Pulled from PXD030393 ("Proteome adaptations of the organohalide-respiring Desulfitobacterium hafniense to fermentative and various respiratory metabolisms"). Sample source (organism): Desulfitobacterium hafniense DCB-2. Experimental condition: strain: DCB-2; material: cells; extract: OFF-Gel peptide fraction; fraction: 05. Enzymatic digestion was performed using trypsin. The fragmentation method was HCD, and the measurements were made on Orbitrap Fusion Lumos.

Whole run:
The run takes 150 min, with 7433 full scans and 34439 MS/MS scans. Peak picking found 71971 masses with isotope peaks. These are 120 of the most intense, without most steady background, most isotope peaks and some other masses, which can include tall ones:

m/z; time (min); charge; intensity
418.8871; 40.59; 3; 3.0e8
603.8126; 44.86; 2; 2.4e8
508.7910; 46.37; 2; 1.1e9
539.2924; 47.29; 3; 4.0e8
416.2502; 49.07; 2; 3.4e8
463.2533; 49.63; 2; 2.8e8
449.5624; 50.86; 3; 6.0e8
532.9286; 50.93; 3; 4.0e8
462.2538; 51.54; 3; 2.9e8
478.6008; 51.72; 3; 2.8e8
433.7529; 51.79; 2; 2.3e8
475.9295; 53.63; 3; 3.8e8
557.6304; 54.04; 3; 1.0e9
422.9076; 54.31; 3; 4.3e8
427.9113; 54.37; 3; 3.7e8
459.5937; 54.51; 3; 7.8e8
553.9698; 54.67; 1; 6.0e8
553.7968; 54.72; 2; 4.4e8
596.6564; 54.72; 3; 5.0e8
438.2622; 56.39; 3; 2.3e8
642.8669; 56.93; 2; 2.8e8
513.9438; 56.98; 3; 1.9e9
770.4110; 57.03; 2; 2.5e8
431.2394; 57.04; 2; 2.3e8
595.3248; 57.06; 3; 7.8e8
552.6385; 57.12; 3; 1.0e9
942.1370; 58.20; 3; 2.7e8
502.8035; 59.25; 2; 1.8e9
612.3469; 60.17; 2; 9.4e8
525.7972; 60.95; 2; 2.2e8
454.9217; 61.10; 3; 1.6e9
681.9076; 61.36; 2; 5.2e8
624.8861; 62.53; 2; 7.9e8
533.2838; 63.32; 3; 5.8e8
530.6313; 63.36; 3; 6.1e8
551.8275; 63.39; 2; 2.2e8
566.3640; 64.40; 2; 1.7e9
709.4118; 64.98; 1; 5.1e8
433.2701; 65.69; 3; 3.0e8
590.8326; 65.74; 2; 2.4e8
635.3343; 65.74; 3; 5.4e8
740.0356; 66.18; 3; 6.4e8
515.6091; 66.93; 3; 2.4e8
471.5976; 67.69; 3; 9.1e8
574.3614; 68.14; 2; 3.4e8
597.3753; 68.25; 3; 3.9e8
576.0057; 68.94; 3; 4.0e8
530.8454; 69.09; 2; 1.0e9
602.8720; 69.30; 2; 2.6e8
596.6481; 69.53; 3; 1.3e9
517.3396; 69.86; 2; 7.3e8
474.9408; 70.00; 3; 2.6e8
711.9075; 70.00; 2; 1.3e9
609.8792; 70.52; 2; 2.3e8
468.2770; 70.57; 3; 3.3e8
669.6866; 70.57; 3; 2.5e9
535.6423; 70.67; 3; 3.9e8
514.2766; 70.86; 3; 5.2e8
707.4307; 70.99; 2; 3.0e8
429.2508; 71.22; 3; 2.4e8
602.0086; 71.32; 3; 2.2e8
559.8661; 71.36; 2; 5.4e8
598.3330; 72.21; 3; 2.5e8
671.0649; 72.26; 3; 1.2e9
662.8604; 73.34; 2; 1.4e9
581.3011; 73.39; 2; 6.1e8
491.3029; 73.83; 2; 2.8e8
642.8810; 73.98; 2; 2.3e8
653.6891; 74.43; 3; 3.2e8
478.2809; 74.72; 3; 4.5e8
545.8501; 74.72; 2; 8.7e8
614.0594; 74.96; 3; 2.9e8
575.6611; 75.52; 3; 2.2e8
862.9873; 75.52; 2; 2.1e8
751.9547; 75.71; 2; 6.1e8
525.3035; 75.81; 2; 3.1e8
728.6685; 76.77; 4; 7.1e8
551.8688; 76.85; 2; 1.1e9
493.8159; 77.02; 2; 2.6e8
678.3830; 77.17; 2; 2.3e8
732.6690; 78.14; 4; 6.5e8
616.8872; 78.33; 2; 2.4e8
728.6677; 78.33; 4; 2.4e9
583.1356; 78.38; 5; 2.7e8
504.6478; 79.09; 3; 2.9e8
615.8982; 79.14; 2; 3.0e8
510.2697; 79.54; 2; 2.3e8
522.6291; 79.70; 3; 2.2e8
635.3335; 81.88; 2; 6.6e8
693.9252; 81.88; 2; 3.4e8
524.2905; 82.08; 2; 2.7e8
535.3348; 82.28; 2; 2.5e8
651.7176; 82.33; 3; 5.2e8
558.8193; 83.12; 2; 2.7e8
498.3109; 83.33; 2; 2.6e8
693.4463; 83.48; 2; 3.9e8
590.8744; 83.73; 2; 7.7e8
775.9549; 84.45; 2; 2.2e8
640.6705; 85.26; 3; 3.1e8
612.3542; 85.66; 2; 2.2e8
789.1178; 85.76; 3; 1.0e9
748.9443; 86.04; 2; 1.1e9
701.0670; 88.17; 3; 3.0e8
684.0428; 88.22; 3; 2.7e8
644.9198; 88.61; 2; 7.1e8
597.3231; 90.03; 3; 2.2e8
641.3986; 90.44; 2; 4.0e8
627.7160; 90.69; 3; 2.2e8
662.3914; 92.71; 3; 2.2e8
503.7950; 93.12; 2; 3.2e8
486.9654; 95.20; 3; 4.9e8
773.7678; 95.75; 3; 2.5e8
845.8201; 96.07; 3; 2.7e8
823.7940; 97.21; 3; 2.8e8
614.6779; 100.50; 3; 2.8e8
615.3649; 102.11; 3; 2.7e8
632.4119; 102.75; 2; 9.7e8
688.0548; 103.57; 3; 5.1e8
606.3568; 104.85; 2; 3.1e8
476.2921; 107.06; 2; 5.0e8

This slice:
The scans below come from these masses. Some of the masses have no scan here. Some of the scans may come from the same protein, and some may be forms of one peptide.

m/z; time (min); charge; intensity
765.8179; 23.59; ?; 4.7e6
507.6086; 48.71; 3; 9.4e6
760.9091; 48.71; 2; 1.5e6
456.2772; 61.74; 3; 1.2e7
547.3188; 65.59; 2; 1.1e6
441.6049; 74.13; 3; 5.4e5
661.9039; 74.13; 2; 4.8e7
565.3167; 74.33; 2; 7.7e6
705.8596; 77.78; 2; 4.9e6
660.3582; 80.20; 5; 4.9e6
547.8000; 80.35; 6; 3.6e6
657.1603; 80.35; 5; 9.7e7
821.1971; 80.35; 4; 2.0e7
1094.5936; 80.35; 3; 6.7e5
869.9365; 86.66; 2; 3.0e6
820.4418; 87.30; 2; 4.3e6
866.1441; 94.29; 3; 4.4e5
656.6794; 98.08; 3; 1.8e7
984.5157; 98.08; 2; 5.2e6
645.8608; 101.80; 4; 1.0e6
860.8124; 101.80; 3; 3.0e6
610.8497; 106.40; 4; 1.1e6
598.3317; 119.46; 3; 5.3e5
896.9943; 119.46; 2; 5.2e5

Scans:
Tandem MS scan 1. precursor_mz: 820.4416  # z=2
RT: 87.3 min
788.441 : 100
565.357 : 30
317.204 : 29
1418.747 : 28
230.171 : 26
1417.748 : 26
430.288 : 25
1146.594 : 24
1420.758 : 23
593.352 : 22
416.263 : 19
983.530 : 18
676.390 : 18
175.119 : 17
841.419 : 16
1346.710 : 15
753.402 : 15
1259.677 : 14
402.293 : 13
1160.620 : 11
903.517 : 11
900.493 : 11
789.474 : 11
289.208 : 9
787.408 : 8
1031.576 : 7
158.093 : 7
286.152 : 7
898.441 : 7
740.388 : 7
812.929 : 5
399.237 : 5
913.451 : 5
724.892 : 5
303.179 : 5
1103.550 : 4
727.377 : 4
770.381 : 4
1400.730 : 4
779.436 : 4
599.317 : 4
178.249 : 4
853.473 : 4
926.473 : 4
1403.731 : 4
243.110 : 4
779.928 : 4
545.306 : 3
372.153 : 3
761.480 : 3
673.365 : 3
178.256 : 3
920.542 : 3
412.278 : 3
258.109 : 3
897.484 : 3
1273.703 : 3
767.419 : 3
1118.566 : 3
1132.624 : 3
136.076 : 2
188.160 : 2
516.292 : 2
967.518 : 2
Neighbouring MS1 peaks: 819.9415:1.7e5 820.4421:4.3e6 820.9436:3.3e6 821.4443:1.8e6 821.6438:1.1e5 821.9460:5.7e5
Proposed sequence: [TMT6plex]-SLYM[Oxidation]LNQELGAR (99%)
Peak identities: 136.076 imm(Y) | 158.093 y1-NH3 | 175.119 y1 | 230.171 intact tag | 286.152 y3-NH3 | 289.208 a1 | 303.179 y3 | 317.204 b1 | 372.153 internal NQE | 399.237 y4-NH3 | 402.293 a2 | 412.278 b2-H2O | 416.263 y4 | 430.288 b2 | 545.306 y5 | 565.357 a3 | 593.352 b3 | 673.365 y6 | 676.390 b4-CH4SO | 740.388 b4 | 770.381 y7-NH3 | 787.408 y7 | 788.441 p-CH4SO^2+ | 789.474 b5-CH4SO | 853.473 b5 | 900.493 y8 | 903.517 b6-CH4SO | 967.518 b6 | 983.530 y9-CH4SO | 1031.576 b7-CH4SO | 1146.594 y10-CH4SO | 1160.620 b8-CH4SO | 1259.677 y11-CH4SO | 1273.703 b9-CH4SO

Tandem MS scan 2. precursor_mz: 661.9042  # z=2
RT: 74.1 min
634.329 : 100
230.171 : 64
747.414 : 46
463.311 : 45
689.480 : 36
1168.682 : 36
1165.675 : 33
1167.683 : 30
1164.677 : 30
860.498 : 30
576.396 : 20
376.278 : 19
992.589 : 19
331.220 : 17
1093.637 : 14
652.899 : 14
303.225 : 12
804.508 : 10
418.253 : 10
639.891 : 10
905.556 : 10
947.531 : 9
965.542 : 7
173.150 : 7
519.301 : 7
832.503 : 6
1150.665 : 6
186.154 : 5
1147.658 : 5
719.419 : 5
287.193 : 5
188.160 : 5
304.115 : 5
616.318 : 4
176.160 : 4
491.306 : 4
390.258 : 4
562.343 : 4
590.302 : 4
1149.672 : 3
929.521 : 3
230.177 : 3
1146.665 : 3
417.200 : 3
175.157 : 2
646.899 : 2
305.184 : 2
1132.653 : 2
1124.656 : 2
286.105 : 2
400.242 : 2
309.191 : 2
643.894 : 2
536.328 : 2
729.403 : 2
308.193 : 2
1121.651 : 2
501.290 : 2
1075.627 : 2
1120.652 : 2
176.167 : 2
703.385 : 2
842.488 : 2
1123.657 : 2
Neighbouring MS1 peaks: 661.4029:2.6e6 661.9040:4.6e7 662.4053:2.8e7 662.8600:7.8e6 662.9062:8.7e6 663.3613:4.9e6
Proposed sequence: [TMT6plex]-TSTDLISK[TMT6plex] (99%)
Peak identities: 230.171 intact tag | 286.105 internal STD-H2O | 303.225 a1 | 304.115 internal STD | 331.220 b1 | 376.278 y1 | 390.258 a2 | 400.242 b2-H2O | 417.200 internal STDL | 418.253 b2 | 463.311 y2 | 491.306 a3 | 501.290 b3-H2O | 519.301 b3 | 576.396 y3 | 616.318 b4-H2O | 634.329 b4 | 652.899 p-H2O^2+ | 689.480 y4 | 719.419 a5 | 729.403 b5-H2O | 747.414 b5 | 804.508 y5 | 832.503 a6 | 842.488 b6-H2O | 860.498 b6 | 905.556 y6 | 929.521 b7-H2O | 947.531 b7 | 992.589 y7

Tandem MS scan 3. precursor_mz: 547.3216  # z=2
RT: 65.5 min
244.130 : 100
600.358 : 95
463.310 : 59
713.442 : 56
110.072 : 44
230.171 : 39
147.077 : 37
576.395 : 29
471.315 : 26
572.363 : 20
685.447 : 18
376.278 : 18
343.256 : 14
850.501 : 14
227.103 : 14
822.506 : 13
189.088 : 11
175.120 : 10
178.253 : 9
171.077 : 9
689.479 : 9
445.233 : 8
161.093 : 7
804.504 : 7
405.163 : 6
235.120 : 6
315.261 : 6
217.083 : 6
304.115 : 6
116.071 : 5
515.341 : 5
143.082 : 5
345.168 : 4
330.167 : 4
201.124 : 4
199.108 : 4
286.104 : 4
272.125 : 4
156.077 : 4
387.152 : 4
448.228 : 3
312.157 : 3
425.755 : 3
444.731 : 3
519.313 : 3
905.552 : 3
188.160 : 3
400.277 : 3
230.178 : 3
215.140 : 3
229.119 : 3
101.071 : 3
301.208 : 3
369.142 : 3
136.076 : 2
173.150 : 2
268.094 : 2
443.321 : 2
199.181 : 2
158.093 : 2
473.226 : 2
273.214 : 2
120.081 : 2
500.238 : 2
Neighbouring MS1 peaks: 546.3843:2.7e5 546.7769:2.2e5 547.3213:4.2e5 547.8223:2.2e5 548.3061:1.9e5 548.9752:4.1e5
Relative to scan 2, this peptide measures about 229.17 Da lighter. Recurring here: scan 2's y1, y2, y3, y4, y5 and y6. Moved by the same mass: scan 2's b2 to 189.088, b4 to 405.163.
Proposed sequence: TSTDLISK[TMT6plex] (99%)
Peak identities: 161.093 a2 | 171.077 b2-H2O | 189.088 b2 | 230.171 intact tag | 272.125 b3-H2O | 286.104 internal STD-H2O | 304.115 internal STD | 312.157 internal TDL-H2O | 330.167 internal TDL | 376.278 y1 | 387.152 b4-H2O | 405.163 b4 | 463.310 y2 | 500.238 b5-H2O | 576.395 y3 | 689.479 y4 | 804.504 y5 | 905.552 y6

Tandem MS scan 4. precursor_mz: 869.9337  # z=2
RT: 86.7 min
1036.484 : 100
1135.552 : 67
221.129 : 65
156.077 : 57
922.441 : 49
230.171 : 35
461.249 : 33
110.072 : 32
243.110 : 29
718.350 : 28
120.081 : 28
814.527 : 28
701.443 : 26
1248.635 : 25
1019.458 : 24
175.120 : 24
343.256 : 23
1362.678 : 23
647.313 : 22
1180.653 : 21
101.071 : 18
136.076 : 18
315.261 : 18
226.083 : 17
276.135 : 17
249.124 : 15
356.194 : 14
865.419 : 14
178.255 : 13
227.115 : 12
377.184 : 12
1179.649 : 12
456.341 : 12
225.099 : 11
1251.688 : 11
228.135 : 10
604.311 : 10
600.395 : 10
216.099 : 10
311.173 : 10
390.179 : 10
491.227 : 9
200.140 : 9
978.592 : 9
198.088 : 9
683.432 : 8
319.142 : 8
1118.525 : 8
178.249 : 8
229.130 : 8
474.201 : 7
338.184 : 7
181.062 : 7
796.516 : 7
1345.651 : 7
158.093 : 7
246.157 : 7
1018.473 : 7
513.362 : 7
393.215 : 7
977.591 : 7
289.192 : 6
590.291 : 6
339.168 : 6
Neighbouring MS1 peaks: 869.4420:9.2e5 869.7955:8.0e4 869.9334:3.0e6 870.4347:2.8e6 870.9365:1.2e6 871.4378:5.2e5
Proposed sequence: TFQNLVNGFAGESQAR (99%)
Peak identities: 101.071 imm(Q) | 120.081 imm(F) | 158.093 y1-NH3 | 175.120 y1 | 198.088 internal SQ-H2O | 200.140 internal NL-CO | 216.099 internal SQ | 221.129 a2 | 228.135 internal NL | 229.130 y2-NH3 | 243.110 internal QN | 246.157 y2 | 249.124 b2 | 276.135 internal FQ | 319.142 internal NGF | 356.194 internal QNL | 377.184 b3 | 390.179 internal FQN | 461.249 y4 | 474.201 b4-NH3 | 491.227 b4 | 590.291 y5 | 604.311 b5 | 647.313 y6 | 718.350 y7 | 865.419 y8 | 922.441 y9 | 1018.473 y10-H2O | 1019.458 y10-NH3 | 1036.484 y10 | 1118.525 y11-NH3 | 1135.552 y11 | 1248.635 y12 | 1345.651 y13-NH3 | 1362.678 y13

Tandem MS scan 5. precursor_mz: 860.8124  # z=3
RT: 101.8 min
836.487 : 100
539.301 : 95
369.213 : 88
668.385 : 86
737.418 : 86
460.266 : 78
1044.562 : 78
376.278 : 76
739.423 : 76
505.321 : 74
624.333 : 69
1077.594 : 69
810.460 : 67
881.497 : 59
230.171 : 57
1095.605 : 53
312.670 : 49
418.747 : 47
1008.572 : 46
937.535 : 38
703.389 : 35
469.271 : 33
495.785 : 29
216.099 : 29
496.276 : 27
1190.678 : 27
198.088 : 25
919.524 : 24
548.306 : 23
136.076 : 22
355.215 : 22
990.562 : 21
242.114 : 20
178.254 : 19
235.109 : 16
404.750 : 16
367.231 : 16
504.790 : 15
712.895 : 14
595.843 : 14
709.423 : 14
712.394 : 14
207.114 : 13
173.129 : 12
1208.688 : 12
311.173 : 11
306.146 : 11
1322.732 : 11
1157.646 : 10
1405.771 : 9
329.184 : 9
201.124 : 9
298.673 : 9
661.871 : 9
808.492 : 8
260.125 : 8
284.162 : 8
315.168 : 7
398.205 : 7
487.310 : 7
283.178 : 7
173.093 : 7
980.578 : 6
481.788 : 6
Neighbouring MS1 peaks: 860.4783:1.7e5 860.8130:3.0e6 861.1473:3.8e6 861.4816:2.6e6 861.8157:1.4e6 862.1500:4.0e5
Proposed sequence: [TMT6plex]-HEQLVTASINTIYAAAYEK[TMT6plex] (99%)
Peak identities: 136.076 imm(Y) | 173.093 internal TA | 173.129 internal VT-CO | 198.088 internal NT-H2O | 201.124 internal VT | 207.114 internal YA-CO | 216.099 internal NT | 230.171 intact tag | 235.109 internal YA | 242.114 internal TAS-H2O | 260.125 internal TAS | 306.146 internal YAA | 311.173 internal INT-H2O | 312.670 b3^2+ | 315.168 internal SIN | 329.184 internal INT | 367.231 b1 | 369.213 b4^2+ | 376.278 y1 | 418.747 b5^2+ | 460.266 b6-H2O^2+ | 469.271 b6^2+ | 487.310 y2-H2O | 495.785 b7-H2O^2+ | 496.276 b2 | 504.790 b7^2+ | 505.321 y2 | 539.301 b8-H2O^2+ | 548.306 b8^2+ | 595.843 b9-H2O^2+ | 624.333 b3 | 661.871 b10^2+ | 668.385 y3 | 703.389 b11-H2O^2+ | 709.423 a4 | 712.394 b11^2+ | 712.895 b11^2+ 13C | 737.418 b4 | 739.423 y4 | 808.492 a5 | 810.460 y5 | 836.487 b5 | 881.497 y6 | 919.524 b6-H2O | 937.535 b6 | 980.578 a7 | 990.562 b7-H2O | 1008.572 b7 | 1044.562 y7 | 1077.594 b8-H2O | 1095.605 b8 | 1157.646 y8 | 1190.678 b9-H2O | 1208.688 b9 | 1322.732 b10 | 1405.771 b11-H2O

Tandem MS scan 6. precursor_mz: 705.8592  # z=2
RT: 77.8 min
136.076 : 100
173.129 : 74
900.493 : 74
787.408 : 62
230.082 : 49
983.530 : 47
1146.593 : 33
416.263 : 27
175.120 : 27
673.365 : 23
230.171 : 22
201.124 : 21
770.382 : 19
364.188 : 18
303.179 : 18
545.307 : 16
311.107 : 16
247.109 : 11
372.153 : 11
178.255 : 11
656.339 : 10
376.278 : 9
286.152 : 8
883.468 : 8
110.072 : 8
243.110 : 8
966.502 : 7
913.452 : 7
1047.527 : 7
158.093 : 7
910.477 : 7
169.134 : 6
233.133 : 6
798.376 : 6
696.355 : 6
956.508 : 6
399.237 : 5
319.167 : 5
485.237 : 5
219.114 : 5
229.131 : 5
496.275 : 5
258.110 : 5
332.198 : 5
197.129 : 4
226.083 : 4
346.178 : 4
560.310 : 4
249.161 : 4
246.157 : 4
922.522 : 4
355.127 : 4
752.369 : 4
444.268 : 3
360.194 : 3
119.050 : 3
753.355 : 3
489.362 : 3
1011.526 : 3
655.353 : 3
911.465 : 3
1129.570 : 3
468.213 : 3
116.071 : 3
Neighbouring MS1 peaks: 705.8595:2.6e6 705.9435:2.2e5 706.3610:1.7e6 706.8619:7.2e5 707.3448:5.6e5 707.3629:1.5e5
Relative to scan 1, this peptide measures about 229.16 Da lighter. Shared peaks include that scan's y1, y3, y4, y5, y6, y7 and y8. Moved by the same mass: that scan's b2 to 201.124, b3 to 364.188.
Proposed sequence: SLYM[Oxidation]LNQELGAR (99%)
Peak identities: 136.076 imm(Y) | 158.093 y1-NH3 | 173.129 a2 | 175.120 y1 | 201.124 b2 | 229.131 y2-NH3 | 243.110 internal NQ | 246.157 y2 | 258.110 internal QE | 286.152 y3-NH3 | 303.179 y3 | 311.107 internal YM[Oxidation] | 346.178 b3-H2O | 364.188 b3 | 372.153 internal NQE | 399.237 y4-NH3 | 416.263 y4 | 485.237 internal LNQE | 545.307 y5 | 560.310 b5-CH4SO | 655.353 y6-H2O | 656.339 y6-NH3 | 673.365 y6 | 770.382 y7-NH3 | 787.408 y7 | 883.468 y8-NH3 | 900.493 y8 | 983.530 y9-CH4SO | 1047.527 y9 | 1146.593 y10-CH4SO

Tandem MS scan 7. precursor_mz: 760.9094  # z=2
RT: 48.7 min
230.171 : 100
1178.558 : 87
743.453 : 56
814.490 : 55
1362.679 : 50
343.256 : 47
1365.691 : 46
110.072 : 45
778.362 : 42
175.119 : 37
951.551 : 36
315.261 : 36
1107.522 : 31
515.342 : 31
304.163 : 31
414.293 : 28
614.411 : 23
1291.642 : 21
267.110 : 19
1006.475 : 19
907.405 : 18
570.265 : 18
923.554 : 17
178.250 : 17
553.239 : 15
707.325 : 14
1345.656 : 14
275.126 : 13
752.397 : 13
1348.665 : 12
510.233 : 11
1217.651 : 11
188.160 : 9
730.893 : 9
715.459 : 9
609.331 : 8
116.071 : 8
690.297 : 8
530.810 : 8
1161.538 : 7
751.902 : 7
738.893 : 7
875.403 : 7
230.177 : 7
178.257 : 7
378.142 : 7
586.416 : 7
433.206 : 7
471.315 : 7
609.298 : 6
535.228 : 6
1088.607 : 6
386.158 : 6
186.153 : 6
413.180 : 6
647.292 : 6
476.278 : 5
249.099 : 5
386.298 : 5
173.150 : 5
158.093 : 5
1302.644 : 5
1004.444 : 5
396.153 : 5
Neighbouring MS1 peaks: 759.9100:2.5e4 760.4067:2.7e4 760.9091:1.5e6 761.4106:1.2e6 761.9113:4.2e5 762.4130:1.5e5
Proposed sequence: [TMT6plex]-IATVEAHHQ[Deamidated]ER (99%)
Peak identities: 110.072 imm(H) | 158.093 y1-NH3 | 175.119 y1 | 230.171 intact tag | 267.110 internal HQ[Deamidated] | 275.126 internal HH | 304.163 y2 | 315.261 a1 | 343.256 b1 | 378.142 internal HQ[Deamidated]E-H2O | 386.298 a2 | 396.153 internal HQ[Deamidated]E | 414.293 b2 | 433.206 y3 | 476.278 b7^2+ | 515.342 b3 | 553.239 y4-NH3 | 570.265 y4 | 586.416 a4 | 609.331 b9^2+ | 614.411 b4 | 690.297 y5-NH3 | 707.325 y5 | 715.459 a5 | 743.453 b5 | 751.902 p-H2O^2+ | 752.397 p-NH3^2+ | 778.362 y6 | 814.490 b6 | 907.405 y7 | 923.554 a7 | 951.551 b7 | 1006.475 y8 | 1088.607 b8 | 1107.522 y9 | 1161.538 y10-NH3 | 1178.558 y10 | 1217.651 b9

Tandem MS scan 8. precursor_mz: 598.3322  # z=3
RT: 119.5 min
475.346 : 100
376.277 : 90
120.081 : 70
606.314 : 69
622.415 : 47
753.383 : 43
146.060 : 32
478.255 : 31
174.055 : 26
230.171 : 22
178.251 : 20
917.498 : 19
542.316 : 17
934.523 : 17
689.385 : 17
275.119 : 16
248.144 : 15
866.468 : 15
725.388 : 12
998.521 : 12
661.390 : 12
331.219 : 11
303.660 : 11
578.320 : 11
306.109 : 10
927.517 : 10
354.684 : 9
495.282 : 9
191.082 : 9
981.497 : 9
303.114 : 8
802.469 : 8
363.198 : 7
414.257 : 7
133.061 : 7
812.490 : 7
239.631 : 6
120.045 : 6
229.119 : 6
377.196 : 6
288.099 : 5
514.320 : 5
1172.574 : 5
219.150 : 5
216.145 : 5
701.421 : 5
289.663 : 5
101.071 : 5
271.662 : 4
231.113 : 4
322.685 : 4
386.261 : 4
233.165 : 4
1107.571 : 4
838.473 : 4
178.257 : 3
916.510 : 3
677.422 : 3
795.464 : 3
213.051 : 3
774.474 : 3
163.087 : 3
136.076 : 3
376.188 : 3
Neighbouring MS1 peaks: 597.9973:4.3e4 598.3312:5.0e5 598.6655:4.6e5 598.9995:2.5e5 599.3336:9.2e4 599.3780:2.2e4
Proposed sequence: [TMT6plex]-TM[Oxidation]QFLDW[Trp->Kynurenin]FVK[TMT6plex] (90%)
Peak identities: 101.071 imm(Q) | 120.081 imm(F) | 229.119 internal LD | 230.171 intact tag | 306.109 internal DW[Trp->Kynurenin] | 331.219 b1 | 376.188 internal FLD | 376.277 y1 | 414.257 b2-CH4SO | 475.346 y2 | 478.255 b2 | 542.316 b3-CH4SO | 578.320 a3 | 606.314 b3 | 622.415 y3 | 689.385 b4-CH4SO | 725.388 a4 | 753.383 b4 | 795.464 y4-NH3 | 802.469 b5-CH4SO | 812.490 y4 | 838.473 a5 | 866.468 b5 | 917.498 b6-CH4SO | 927.517 y5 | 981.497 b6 | 1107.571 b7-CH4SO

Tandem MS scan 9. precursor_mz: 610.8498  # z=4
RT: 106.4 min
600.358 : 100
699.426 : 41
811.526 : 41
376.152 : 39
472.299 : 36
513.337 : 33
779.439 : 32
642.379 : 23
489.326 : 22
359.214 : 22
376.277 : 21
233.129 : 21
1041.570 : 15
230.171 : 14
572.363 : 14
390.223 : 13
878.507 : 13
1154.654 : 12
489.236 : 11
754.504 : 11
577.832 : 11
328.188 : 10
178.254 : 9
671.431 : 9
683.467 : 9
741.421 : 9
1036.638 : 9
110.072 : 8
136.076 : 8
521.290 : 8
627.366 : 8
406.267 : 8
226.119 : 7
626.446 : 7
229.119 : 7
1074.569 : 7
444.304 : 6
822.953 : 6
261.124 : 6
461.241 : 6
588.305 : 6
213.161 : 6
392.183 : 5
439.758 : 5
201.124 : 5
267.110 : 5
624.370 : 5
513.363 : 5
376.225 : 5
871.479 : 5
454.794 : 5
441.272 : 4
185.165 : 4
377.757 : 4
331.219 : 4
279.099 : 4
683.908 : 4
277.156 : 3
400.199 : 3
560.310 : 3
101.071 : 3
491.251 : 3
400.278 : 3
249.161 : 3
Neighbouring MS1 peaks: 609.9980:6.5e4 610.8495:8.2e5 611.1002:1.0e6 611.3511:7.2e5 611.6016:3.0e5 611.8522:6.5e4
Proposed sequence: [TMT6plex]-ELQVPYDLVLYVHEHK[TMT6plex] (99%)
Peak identities: 101.071 imm(Q) | 110.072 imm(H) | 136.076 imm(Y) | 185.165 internal LV-CO | 201.124 internal DL-CO | 213.161 internal LV | 229.119 internal DL | 230.171 intact tag | 233.129 internal PY-CO | 249.161 internal LY-CO | 261.124 internal PY | 267.110 internal HE | 277.156 internal LY | 279.099 internal YD | 328.188 internal DLV | 331.219 a1 | 359.214 b1 | 376.152 internal PYD | 376.225 internal VLY | 376.277 y1 | 390.223 y4^2+ | 392.183 internal YDL | 400.199 internal YVH | 439.758 y5^2+ | 441.272 internal DLVL | 444.304 a2 | 472.299 b2 | 489.236 internal PYDL | 491.251 internal YDLV | 513.337 y2 | 521.290 y6^2+ | 572.363 a3 | 577.832 y7^2+ | 588.305 internal PYDLV | 600.358 b3 | 624.370 y3-H2O | 627.366 y8^2+ | 642.379 y3 | 671.431 a4 | 683.908 y9^2+ | 699.426 b4 | 741.421 y10^2+ | 779.439 y4 | 822.953 y11^2+ | 871.479 y12^2+ | 878.507 y5 | 1041.570 y6 | 1074.569 b7 | 1154.654 y7

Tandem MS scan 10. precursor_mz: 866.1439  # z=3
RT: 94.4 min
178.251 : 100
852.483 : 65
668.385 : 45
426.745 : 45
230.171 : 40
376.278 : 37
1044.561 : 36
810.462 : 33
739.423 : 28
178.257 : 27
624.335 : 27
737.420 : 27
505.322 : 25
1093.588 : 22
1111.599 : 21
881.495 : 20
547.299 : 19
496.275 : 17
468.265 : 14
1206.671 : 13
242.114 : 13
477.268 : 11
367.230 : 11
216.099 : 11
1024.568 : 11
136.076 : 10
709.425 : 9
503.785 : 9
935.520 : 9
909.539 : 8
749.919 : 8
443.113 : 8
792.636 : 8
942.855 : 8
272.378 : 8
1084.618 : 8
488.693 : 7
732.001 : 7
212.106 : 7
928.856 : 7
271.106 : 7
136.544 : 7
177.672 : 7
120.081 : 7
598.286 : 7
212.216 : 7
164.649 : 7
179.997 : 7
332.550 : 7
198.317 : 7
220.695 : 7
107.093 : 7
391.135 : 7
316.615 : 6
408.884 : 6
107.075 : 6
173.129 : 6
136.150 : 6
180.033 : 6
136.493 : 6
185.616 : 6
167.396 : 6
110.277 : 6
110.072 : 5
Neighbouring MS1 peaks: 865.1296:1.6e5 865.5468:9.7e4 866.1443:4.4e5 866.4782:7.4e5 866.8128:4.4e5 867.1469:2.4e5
Proposed sequence: unknown

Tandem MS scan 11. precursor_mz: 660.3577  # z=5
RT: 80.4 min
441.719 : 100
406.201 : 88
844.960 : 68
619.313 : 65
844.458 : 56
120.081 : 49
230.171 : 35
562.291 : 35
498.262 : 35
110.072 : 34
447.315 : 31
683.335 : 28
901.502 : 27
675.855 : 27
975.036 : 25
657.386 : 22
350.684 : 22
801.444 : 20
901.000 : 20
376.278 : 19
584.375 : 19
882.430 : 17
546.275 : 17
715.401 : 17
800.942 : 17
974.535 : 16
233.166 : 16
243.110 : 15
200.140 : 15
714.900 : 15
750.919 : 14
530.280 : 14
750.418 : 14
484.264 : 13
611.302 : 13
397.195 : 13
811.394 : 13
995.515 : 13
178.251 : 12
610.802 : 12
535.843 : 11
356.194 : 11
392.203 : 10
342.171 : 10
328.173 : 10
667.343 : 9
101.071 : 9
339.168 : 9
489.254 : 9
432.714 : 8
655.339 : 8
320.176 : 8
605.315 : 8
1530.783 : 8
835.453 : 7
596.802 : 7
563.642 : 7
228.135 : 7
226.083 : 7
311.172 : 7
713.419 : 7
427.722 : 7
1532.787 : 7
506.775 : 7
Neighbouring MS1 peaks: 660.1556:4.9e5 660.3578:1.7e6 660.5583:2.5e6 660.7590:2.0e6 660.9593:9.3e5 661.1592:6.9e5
Proposed sequence: [TMT6plex]-NEGH[Oxidation]QAIQNIFISTADNEK[TMT6plex]EHAK[TMT6plex] (40%)
Peak identities: 101.071 imm(Q) | 110.072 imm(H) | 120.081 imm(F) | 200.140 internal NI-CO | 228.135 internal NI | 230.171 intact tag | 243.110 internal QN | 342.171 b4^2+ | 356.194 internal IQN | 376.278 y1 | 397.195 b5-H2O^2+ | 406.201 b5^2+ | 432.714 b6-H2O^2+ | 441.719 b6^2+ | 447.315 y2 | 489.254 b7-H2O^2+ | 498.262 b7^2+ | 530.280 b3 | 535.843 y5^2+ | 562.291 b8^2+ | 584.375 y3 | 610.802 b9-NH3^2+ | 611.302 b9-NH3^2+ 13C | 619.313 b9^2+ | 655.339 a4 | 657.386 y7^2+ | 667.343 b10-NH3^2+ | 675.855 b10^2+ | 683.335 b4 | 713.419 y4 | 714.900 y8^2+ | 715.401 y8^2+ 13C | 750.418 y9^2+ | 750.919 y9^2+ 13C | 800.942 y10^2+ | 801.444 y10^2+ 13C | 811.394 b5 | 835.453 y11-H2O^2+ | 844.458 y11^2+ | 844.960 y11^2+ 13C | 882.430 b6 | 901.000 y12^2+ | 901.502 y12^2+ 13C | 974.535 y13^2+ | 975.036 y13^2+ 13C | 995.515 b7

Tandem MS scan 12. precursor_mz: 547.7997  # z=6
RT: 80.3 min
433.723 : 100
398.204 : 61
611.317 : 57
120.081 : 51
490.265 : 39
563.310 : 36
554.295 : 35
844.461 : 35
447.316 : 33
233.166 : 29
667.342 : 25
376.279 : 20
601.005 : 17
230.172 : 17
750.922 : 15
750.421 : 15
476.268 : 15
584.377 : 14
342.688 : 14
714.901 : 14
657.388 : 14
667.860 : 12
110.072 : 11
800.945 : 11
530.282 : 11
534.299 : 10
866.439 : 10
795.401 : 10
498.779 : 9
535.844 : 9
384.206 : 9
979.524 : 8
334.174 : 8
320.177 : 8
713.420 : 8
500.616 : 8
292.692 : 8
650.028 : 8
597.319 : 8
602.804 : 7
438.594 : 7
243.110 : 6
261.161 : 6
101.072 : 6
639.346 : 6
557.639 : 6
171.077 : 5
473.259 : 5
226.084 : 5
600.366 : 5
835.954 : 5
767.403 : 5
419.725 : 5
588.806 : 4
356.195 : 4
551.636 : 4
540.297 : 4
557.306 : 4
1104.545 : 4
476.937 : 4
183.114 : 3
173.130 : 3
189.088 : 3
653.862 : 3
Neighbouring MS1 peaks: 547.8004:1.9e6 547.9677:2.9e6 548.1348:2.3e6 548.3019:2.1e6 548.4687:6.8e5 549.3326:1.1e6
Proposed sequence: [TMT6plex]-NEGHQAIQNIFISTADNEK[TMT6plex]EHAK[TMT6plex] (99%)
Peak identities: 101.072 imm(Q) | 110.072 imm(H) | 120.081 imm(F) | 171.077 internal ST-H2O | 189.088 internal ST | 230.172 intact tag | 233.166 internal IF-CO | 243.110 internal QN | 261.161 internal IF | 292.692 y3^2+ | 334.174 b4^2+ | 356.195 internal IQN | 376.279 y1 | 398.204 b5^2+ | 433.723 b6^2+ | 438.594 y7^3+ | 447.316 y2 | 473.259 b2 | 476.937 y8^3+ | 490.265 b7^2+ | 500.616 y9^3+ | 530.282 b3 | 534.299 y10^3+ | 535.844 y5^2+ | 554.295 b8^2+ | 563.310 y11^3+ | 584.377 y3 | 600.366 y6^2+ | 601.005 y12^3+ | 602.804 b9-NH3^2+ | 611.317 b9^2+ | 639.346 a4 | 650.028 y13^3+ | 657.388 y7^2+ | 667.342 b4 | 667.860 b10^2+ | 713.420 y4 | 714.901 y8^2+ | 750.421 y9^2+ | 750.922 y9^2+ 13C | 767.403 a5 | 795.401 b5 | 800.945 y10^2+ | 835.954 y11-NH3^2+ | 844.461 y11^2+ | 866.439 b6 | 979.524 b7

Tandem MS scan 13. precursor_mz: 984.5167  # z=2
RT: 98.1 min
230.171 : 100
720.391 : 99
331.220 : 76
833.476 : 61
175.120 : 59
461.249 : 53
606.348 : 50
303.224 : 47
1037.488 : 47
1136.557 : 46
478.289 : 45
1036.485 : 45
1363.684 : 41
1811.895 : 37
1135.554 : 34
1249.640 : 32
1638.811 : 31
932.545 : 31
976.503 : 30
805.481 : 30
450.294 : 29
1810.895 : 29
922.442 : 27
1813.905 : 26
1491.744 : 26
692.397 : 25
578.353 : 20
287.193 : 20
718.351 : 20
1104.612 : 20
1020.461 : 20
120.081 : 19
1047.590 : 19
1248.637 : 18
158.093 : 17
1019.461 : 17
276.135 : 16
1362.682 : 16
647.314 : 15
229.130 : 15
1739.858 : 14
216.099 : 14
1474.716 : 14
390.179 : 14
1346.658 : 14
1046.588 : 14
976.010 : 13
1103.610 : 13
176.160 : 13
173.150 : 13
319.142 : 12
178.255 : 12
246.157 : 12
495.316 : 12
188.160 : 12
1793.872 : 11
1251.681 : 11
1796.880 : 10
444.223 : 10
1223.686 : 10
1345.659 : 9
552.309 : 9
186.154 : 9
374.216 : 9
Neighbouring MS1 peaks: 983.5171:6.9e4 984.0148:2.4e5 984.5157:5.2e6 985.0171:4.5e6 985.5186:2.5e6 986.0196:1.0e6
Against scan 4, this peptide measures about 229.17 Da heavier. The peaks in common include scan 4's y4, y6, y7, y9, y10, y11, y12 and y13. Moved by the same mass: scan 4's b2 to 478.289, b3 to 606.348, b4 to 720.391, b5 to 833.476.
Proposed sequence: [TMT6plex]-TFQNLVNGFAGESQAR (99%)
Peak identities: 120.081 imm(F) | 158.093 y1-NH3 | 175.120 y1 | 216.099 internal SQ | 229.130 y2-NH3 | 230.171 intact tag | 246.157 y2 | 276.135 internal FQ | 303.224 a1 | 319.142 internal NGF | 331.220 b1 | 374.216 y3 | 390.179 internal FQN | 444.223 y4-NH3 | 450.294 a2 | 461.249 y4 | 478.289 b2 | 578.353 a3 | 606.348 b3 | 647.314 y6 | 692.397 a4 | 718.351 y7 | 720.391 b4 | 805.481 a5 | 833.476 b5 | 922.442 y9 | 932.545 b6 | 976.010 p-NH3^2+ | 976.503 p-NH3^2+ 13C | 1019.461 y10-NH3 | 1020.461 y10-NH3 13C | 1036.485 y10 | 1037.488 y10 13C | 1046.588 b7 | 1103.610 b8 | 1135.554 y11 | 1136.557 y11 13C | 1248.637 y12 | 1345.659 y13-NH3 | 1346.658 y13-NH3 13C | 1362.682 y13

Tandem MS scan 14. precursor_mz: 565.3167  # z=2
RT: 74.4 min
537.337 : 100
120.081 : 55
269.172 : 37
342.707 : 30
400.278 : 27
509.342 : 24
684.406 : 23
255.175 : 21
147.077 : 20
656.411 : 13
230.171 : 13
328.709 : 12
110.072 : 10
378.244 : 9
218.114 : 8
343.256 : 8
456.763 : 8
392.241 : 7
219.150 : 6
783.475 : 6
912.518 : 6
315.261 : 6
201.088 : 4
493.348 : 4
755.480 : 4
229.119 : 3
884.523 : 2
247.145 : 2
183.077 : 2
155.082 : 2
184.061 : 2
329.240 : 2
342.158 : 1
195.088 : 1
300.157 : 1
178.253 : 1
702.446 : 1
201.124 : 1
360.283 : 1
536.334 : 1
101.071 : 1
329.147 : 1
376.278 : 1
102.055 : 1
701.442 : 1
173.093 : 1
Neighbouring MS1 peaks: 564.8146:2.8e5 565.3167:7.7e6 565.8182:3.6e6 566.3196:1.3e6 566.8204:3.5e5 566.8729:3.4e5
Proposed sequence: [TMT6plex]-IGHFVEAQ (99%)
Peak identities: 101.071 imm(Q) | 102.055 imm(E) | 110.072 imm(H) | 120.081 imm(F) | 147.077 y1 | 195.088 internal GH | 201.088 y2-NH3 | 201.124 internal VE-CO | 218.114 y2 | 219.150 internal FV-CO | 229.119 internal VE | 230.171 intact tag | 247.145 internal FV | 300.157 internal VEA | 315.261 a1 | 329.147 y3-H2O | 342.158 internal GHF | 342.707 b4^2+ | 343.256 b1 | 392.241 b5^2+ | 400.278 b2 | 456.763 b6^2+ | 509.342 a3 | 537.337 b3 | 656.411 a4 | 684.406 b4 | 755.480 a5 | 783.475 b5 | 884.523 a6 | 912.518 b6

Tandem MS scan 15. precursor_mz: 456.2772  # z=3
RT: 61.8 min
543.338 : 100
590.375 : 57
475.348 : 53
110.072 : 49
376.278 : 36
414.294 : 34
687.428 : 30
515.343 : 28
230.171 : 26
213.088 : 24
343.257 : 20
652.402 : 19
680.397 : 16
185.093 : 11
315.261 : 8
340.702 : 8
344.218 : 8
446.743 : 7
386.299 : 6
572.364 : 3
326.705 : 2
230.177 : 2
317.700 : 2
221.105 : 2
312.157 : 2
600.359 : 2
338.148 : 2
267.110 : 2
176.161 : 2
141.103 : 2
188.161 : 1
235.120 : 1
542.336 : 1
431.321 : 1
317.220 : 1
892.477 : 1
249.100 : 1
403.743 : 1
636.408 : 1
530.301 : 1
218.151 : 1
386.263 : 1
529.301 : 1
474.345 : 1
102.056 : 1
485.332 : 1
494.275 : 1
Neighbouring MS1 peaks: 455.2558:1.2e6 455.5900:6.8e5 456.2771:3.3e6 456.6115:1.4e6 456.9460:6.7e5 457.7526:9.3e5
Proposed sequence: [TMT6plex]-LAEHPDVK[TMT6plex] (99%)
Peak identities: 102.056 imm(E) | 110.072 imm(H) | 185.093 internal PD-CO | 213.088 internal PD | 230.171 intact tag | 235.120 internal HP | 249.100 internal EH-H2O | 267.110 internal EH | 312.157 internal PDV | 315.261 a1 | 338.148 internal AEH | 340.702 b4^2+ | 343.257 b1 | 344.218 y4^2+ | 376.278 y1 | 386.299 a2 | 403.743 y5-H2O^2+ | 414.294 b2 | 446.743 b6^2+ | 475.348 y2 | 515.343 a3 | 543.338 b3 | 572.364 y3-H2O | 590.375 y3 | 652.402 a4 | 680.397 b4 | 687.428 y4 | 892.477 b6

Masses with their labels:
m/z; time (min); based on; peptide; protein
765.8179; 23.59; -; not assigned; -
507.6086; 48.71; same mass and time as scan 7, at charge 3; [TMT6plex]-IATVEAHHQ[Deamidated]ER; Rubrerythrin (B8G1S6)
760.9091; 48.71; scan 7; [TMT6plex]-IATVEAHHQ[Deamidated]ER; Rubrerythrin (B8G1S6)
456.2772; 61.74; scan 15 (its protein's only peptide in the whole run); [TMT6plex]-LAEHPDVK[TMT6plex]; 2-amino-4-hydroxy-6-hydroxymethyldihydropteridine diphosphokinase (B8FZD8) (rests on one peptide)
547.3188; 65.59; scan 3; TSTDLISK[TMT6plex]; Ferritin (B8FST0)
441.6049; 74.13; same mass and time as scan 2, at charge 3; [TMT6plex]-TSTDLISK[TMT6plex]; Ferritin (B8FST0)
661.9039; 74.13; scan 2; [TMT6plex]-TSTDLISK[TMT6plex]; Ferritin (B8FST0)
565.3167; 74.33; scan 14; [TMT6plex]-IGHFVEAQ; pdxS
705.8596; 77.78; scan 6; SLYM[Oxidation]LNQELGAR; Ferritin (B8FST0)
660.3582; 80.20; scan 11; [TMT6plex]-NEGH[Oxidation]QAIQNIFISTADNEK[TMT6plex]EHAK[TMT6plex] (only a guess); Rubrerythrin (B8G1S6), if the peptide is right
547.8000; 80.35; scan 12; [TMT6plex]-NEGHQAIQNIFISTADNEK[TMT6plex]EHAK[TMT6plex]; Rubrerythrin (B8G1S6)
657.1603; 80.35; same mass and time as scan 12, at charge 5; [TMT6plex]-NEGHQAIQNIFISTADNEK[TMT6plex]EHAK[TMT6plex]; Rubrerythrin (B8G1S6)
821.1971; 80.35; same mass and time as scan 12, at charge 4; [TMT6plex]-NEGHQAIQNIFISTADNEK[TMT6plex]EHAK[TMT6plex]; Rubrerythrin (B8G1S6)
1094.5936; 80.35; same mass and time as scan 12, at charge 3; [TMT6plex]-NEGHQAIQNIFISTADNEK[TMT6plex]EHAK[TMT6plex]; Rubrerythrin (B8G1S6)
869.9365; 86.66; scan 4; TFQNLVNGFAGESQAR; Rubrerythrin (B8G1S6)
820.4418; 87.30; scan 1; [TMT6plex]-SLYM[Oxidation]LNQELGAR; Ferritin (B8FST0)
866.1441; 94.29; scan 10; not assigned; -
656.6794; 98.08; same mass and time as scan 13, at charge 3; [TMT6plex]-TFQNLVNGFAGESQAR; Rubrerythrin (B8G1S6)
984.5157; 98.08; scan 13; [TMT6plex]-TFQNLVNGFAGESQAR; Rubrerythrin (B8G1S6)
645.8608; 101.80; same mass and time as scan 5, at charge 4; [TMT6plex]-HEQLVTASINTIYAAAYEK[TMT6plex]; Ferritin (B8FST0)
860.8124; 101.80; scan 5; [TMT6plex]-HEQLVTASINTIYAAAYEK[TMT6plex]; Ferritin (B8FST0)
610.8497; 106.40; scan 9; [TMT6plex]-ELQVPYDLVLYVHEHK[TMT6plex]; pdxS
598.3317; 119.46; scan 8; [TMT6plex]-TM[Oxidation]QFLDW[Trp->Kynurenin]FVK[TMT6plex]; Ferritin (B8FST0)
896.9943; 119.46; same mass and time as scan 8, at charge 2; [TMT6plex]-TM[Oxidation]QFLDW[Trp->Kynurenin]FVK[TMT6plex]; Ferritin (B8FST0)

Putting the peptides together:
- Scans 1, 2, 3, 5, 6 and 8: 4 peptides of Ferritin (Dhaf_2260, B8FST0). These scans cover residues 93-111, 116-125, 133-140 and 150-161 of its 170 residues.
- Scans 4, 7, 12 and 13: 3 peptides of Rubrerythrin (Dhaf_0382, B8G1S6). These scans cover residues 8-23, 35-57 and 127-137 of its 194 residues. Scan 11 may belong here too.
- Scans 9 and 14: 2 peptides of Pyridoxal 5'-phosphate synthase subunit PdxS (pdxS, B8FZR3). These scans cover residues 83-90 and 187-202 of its 291 residues.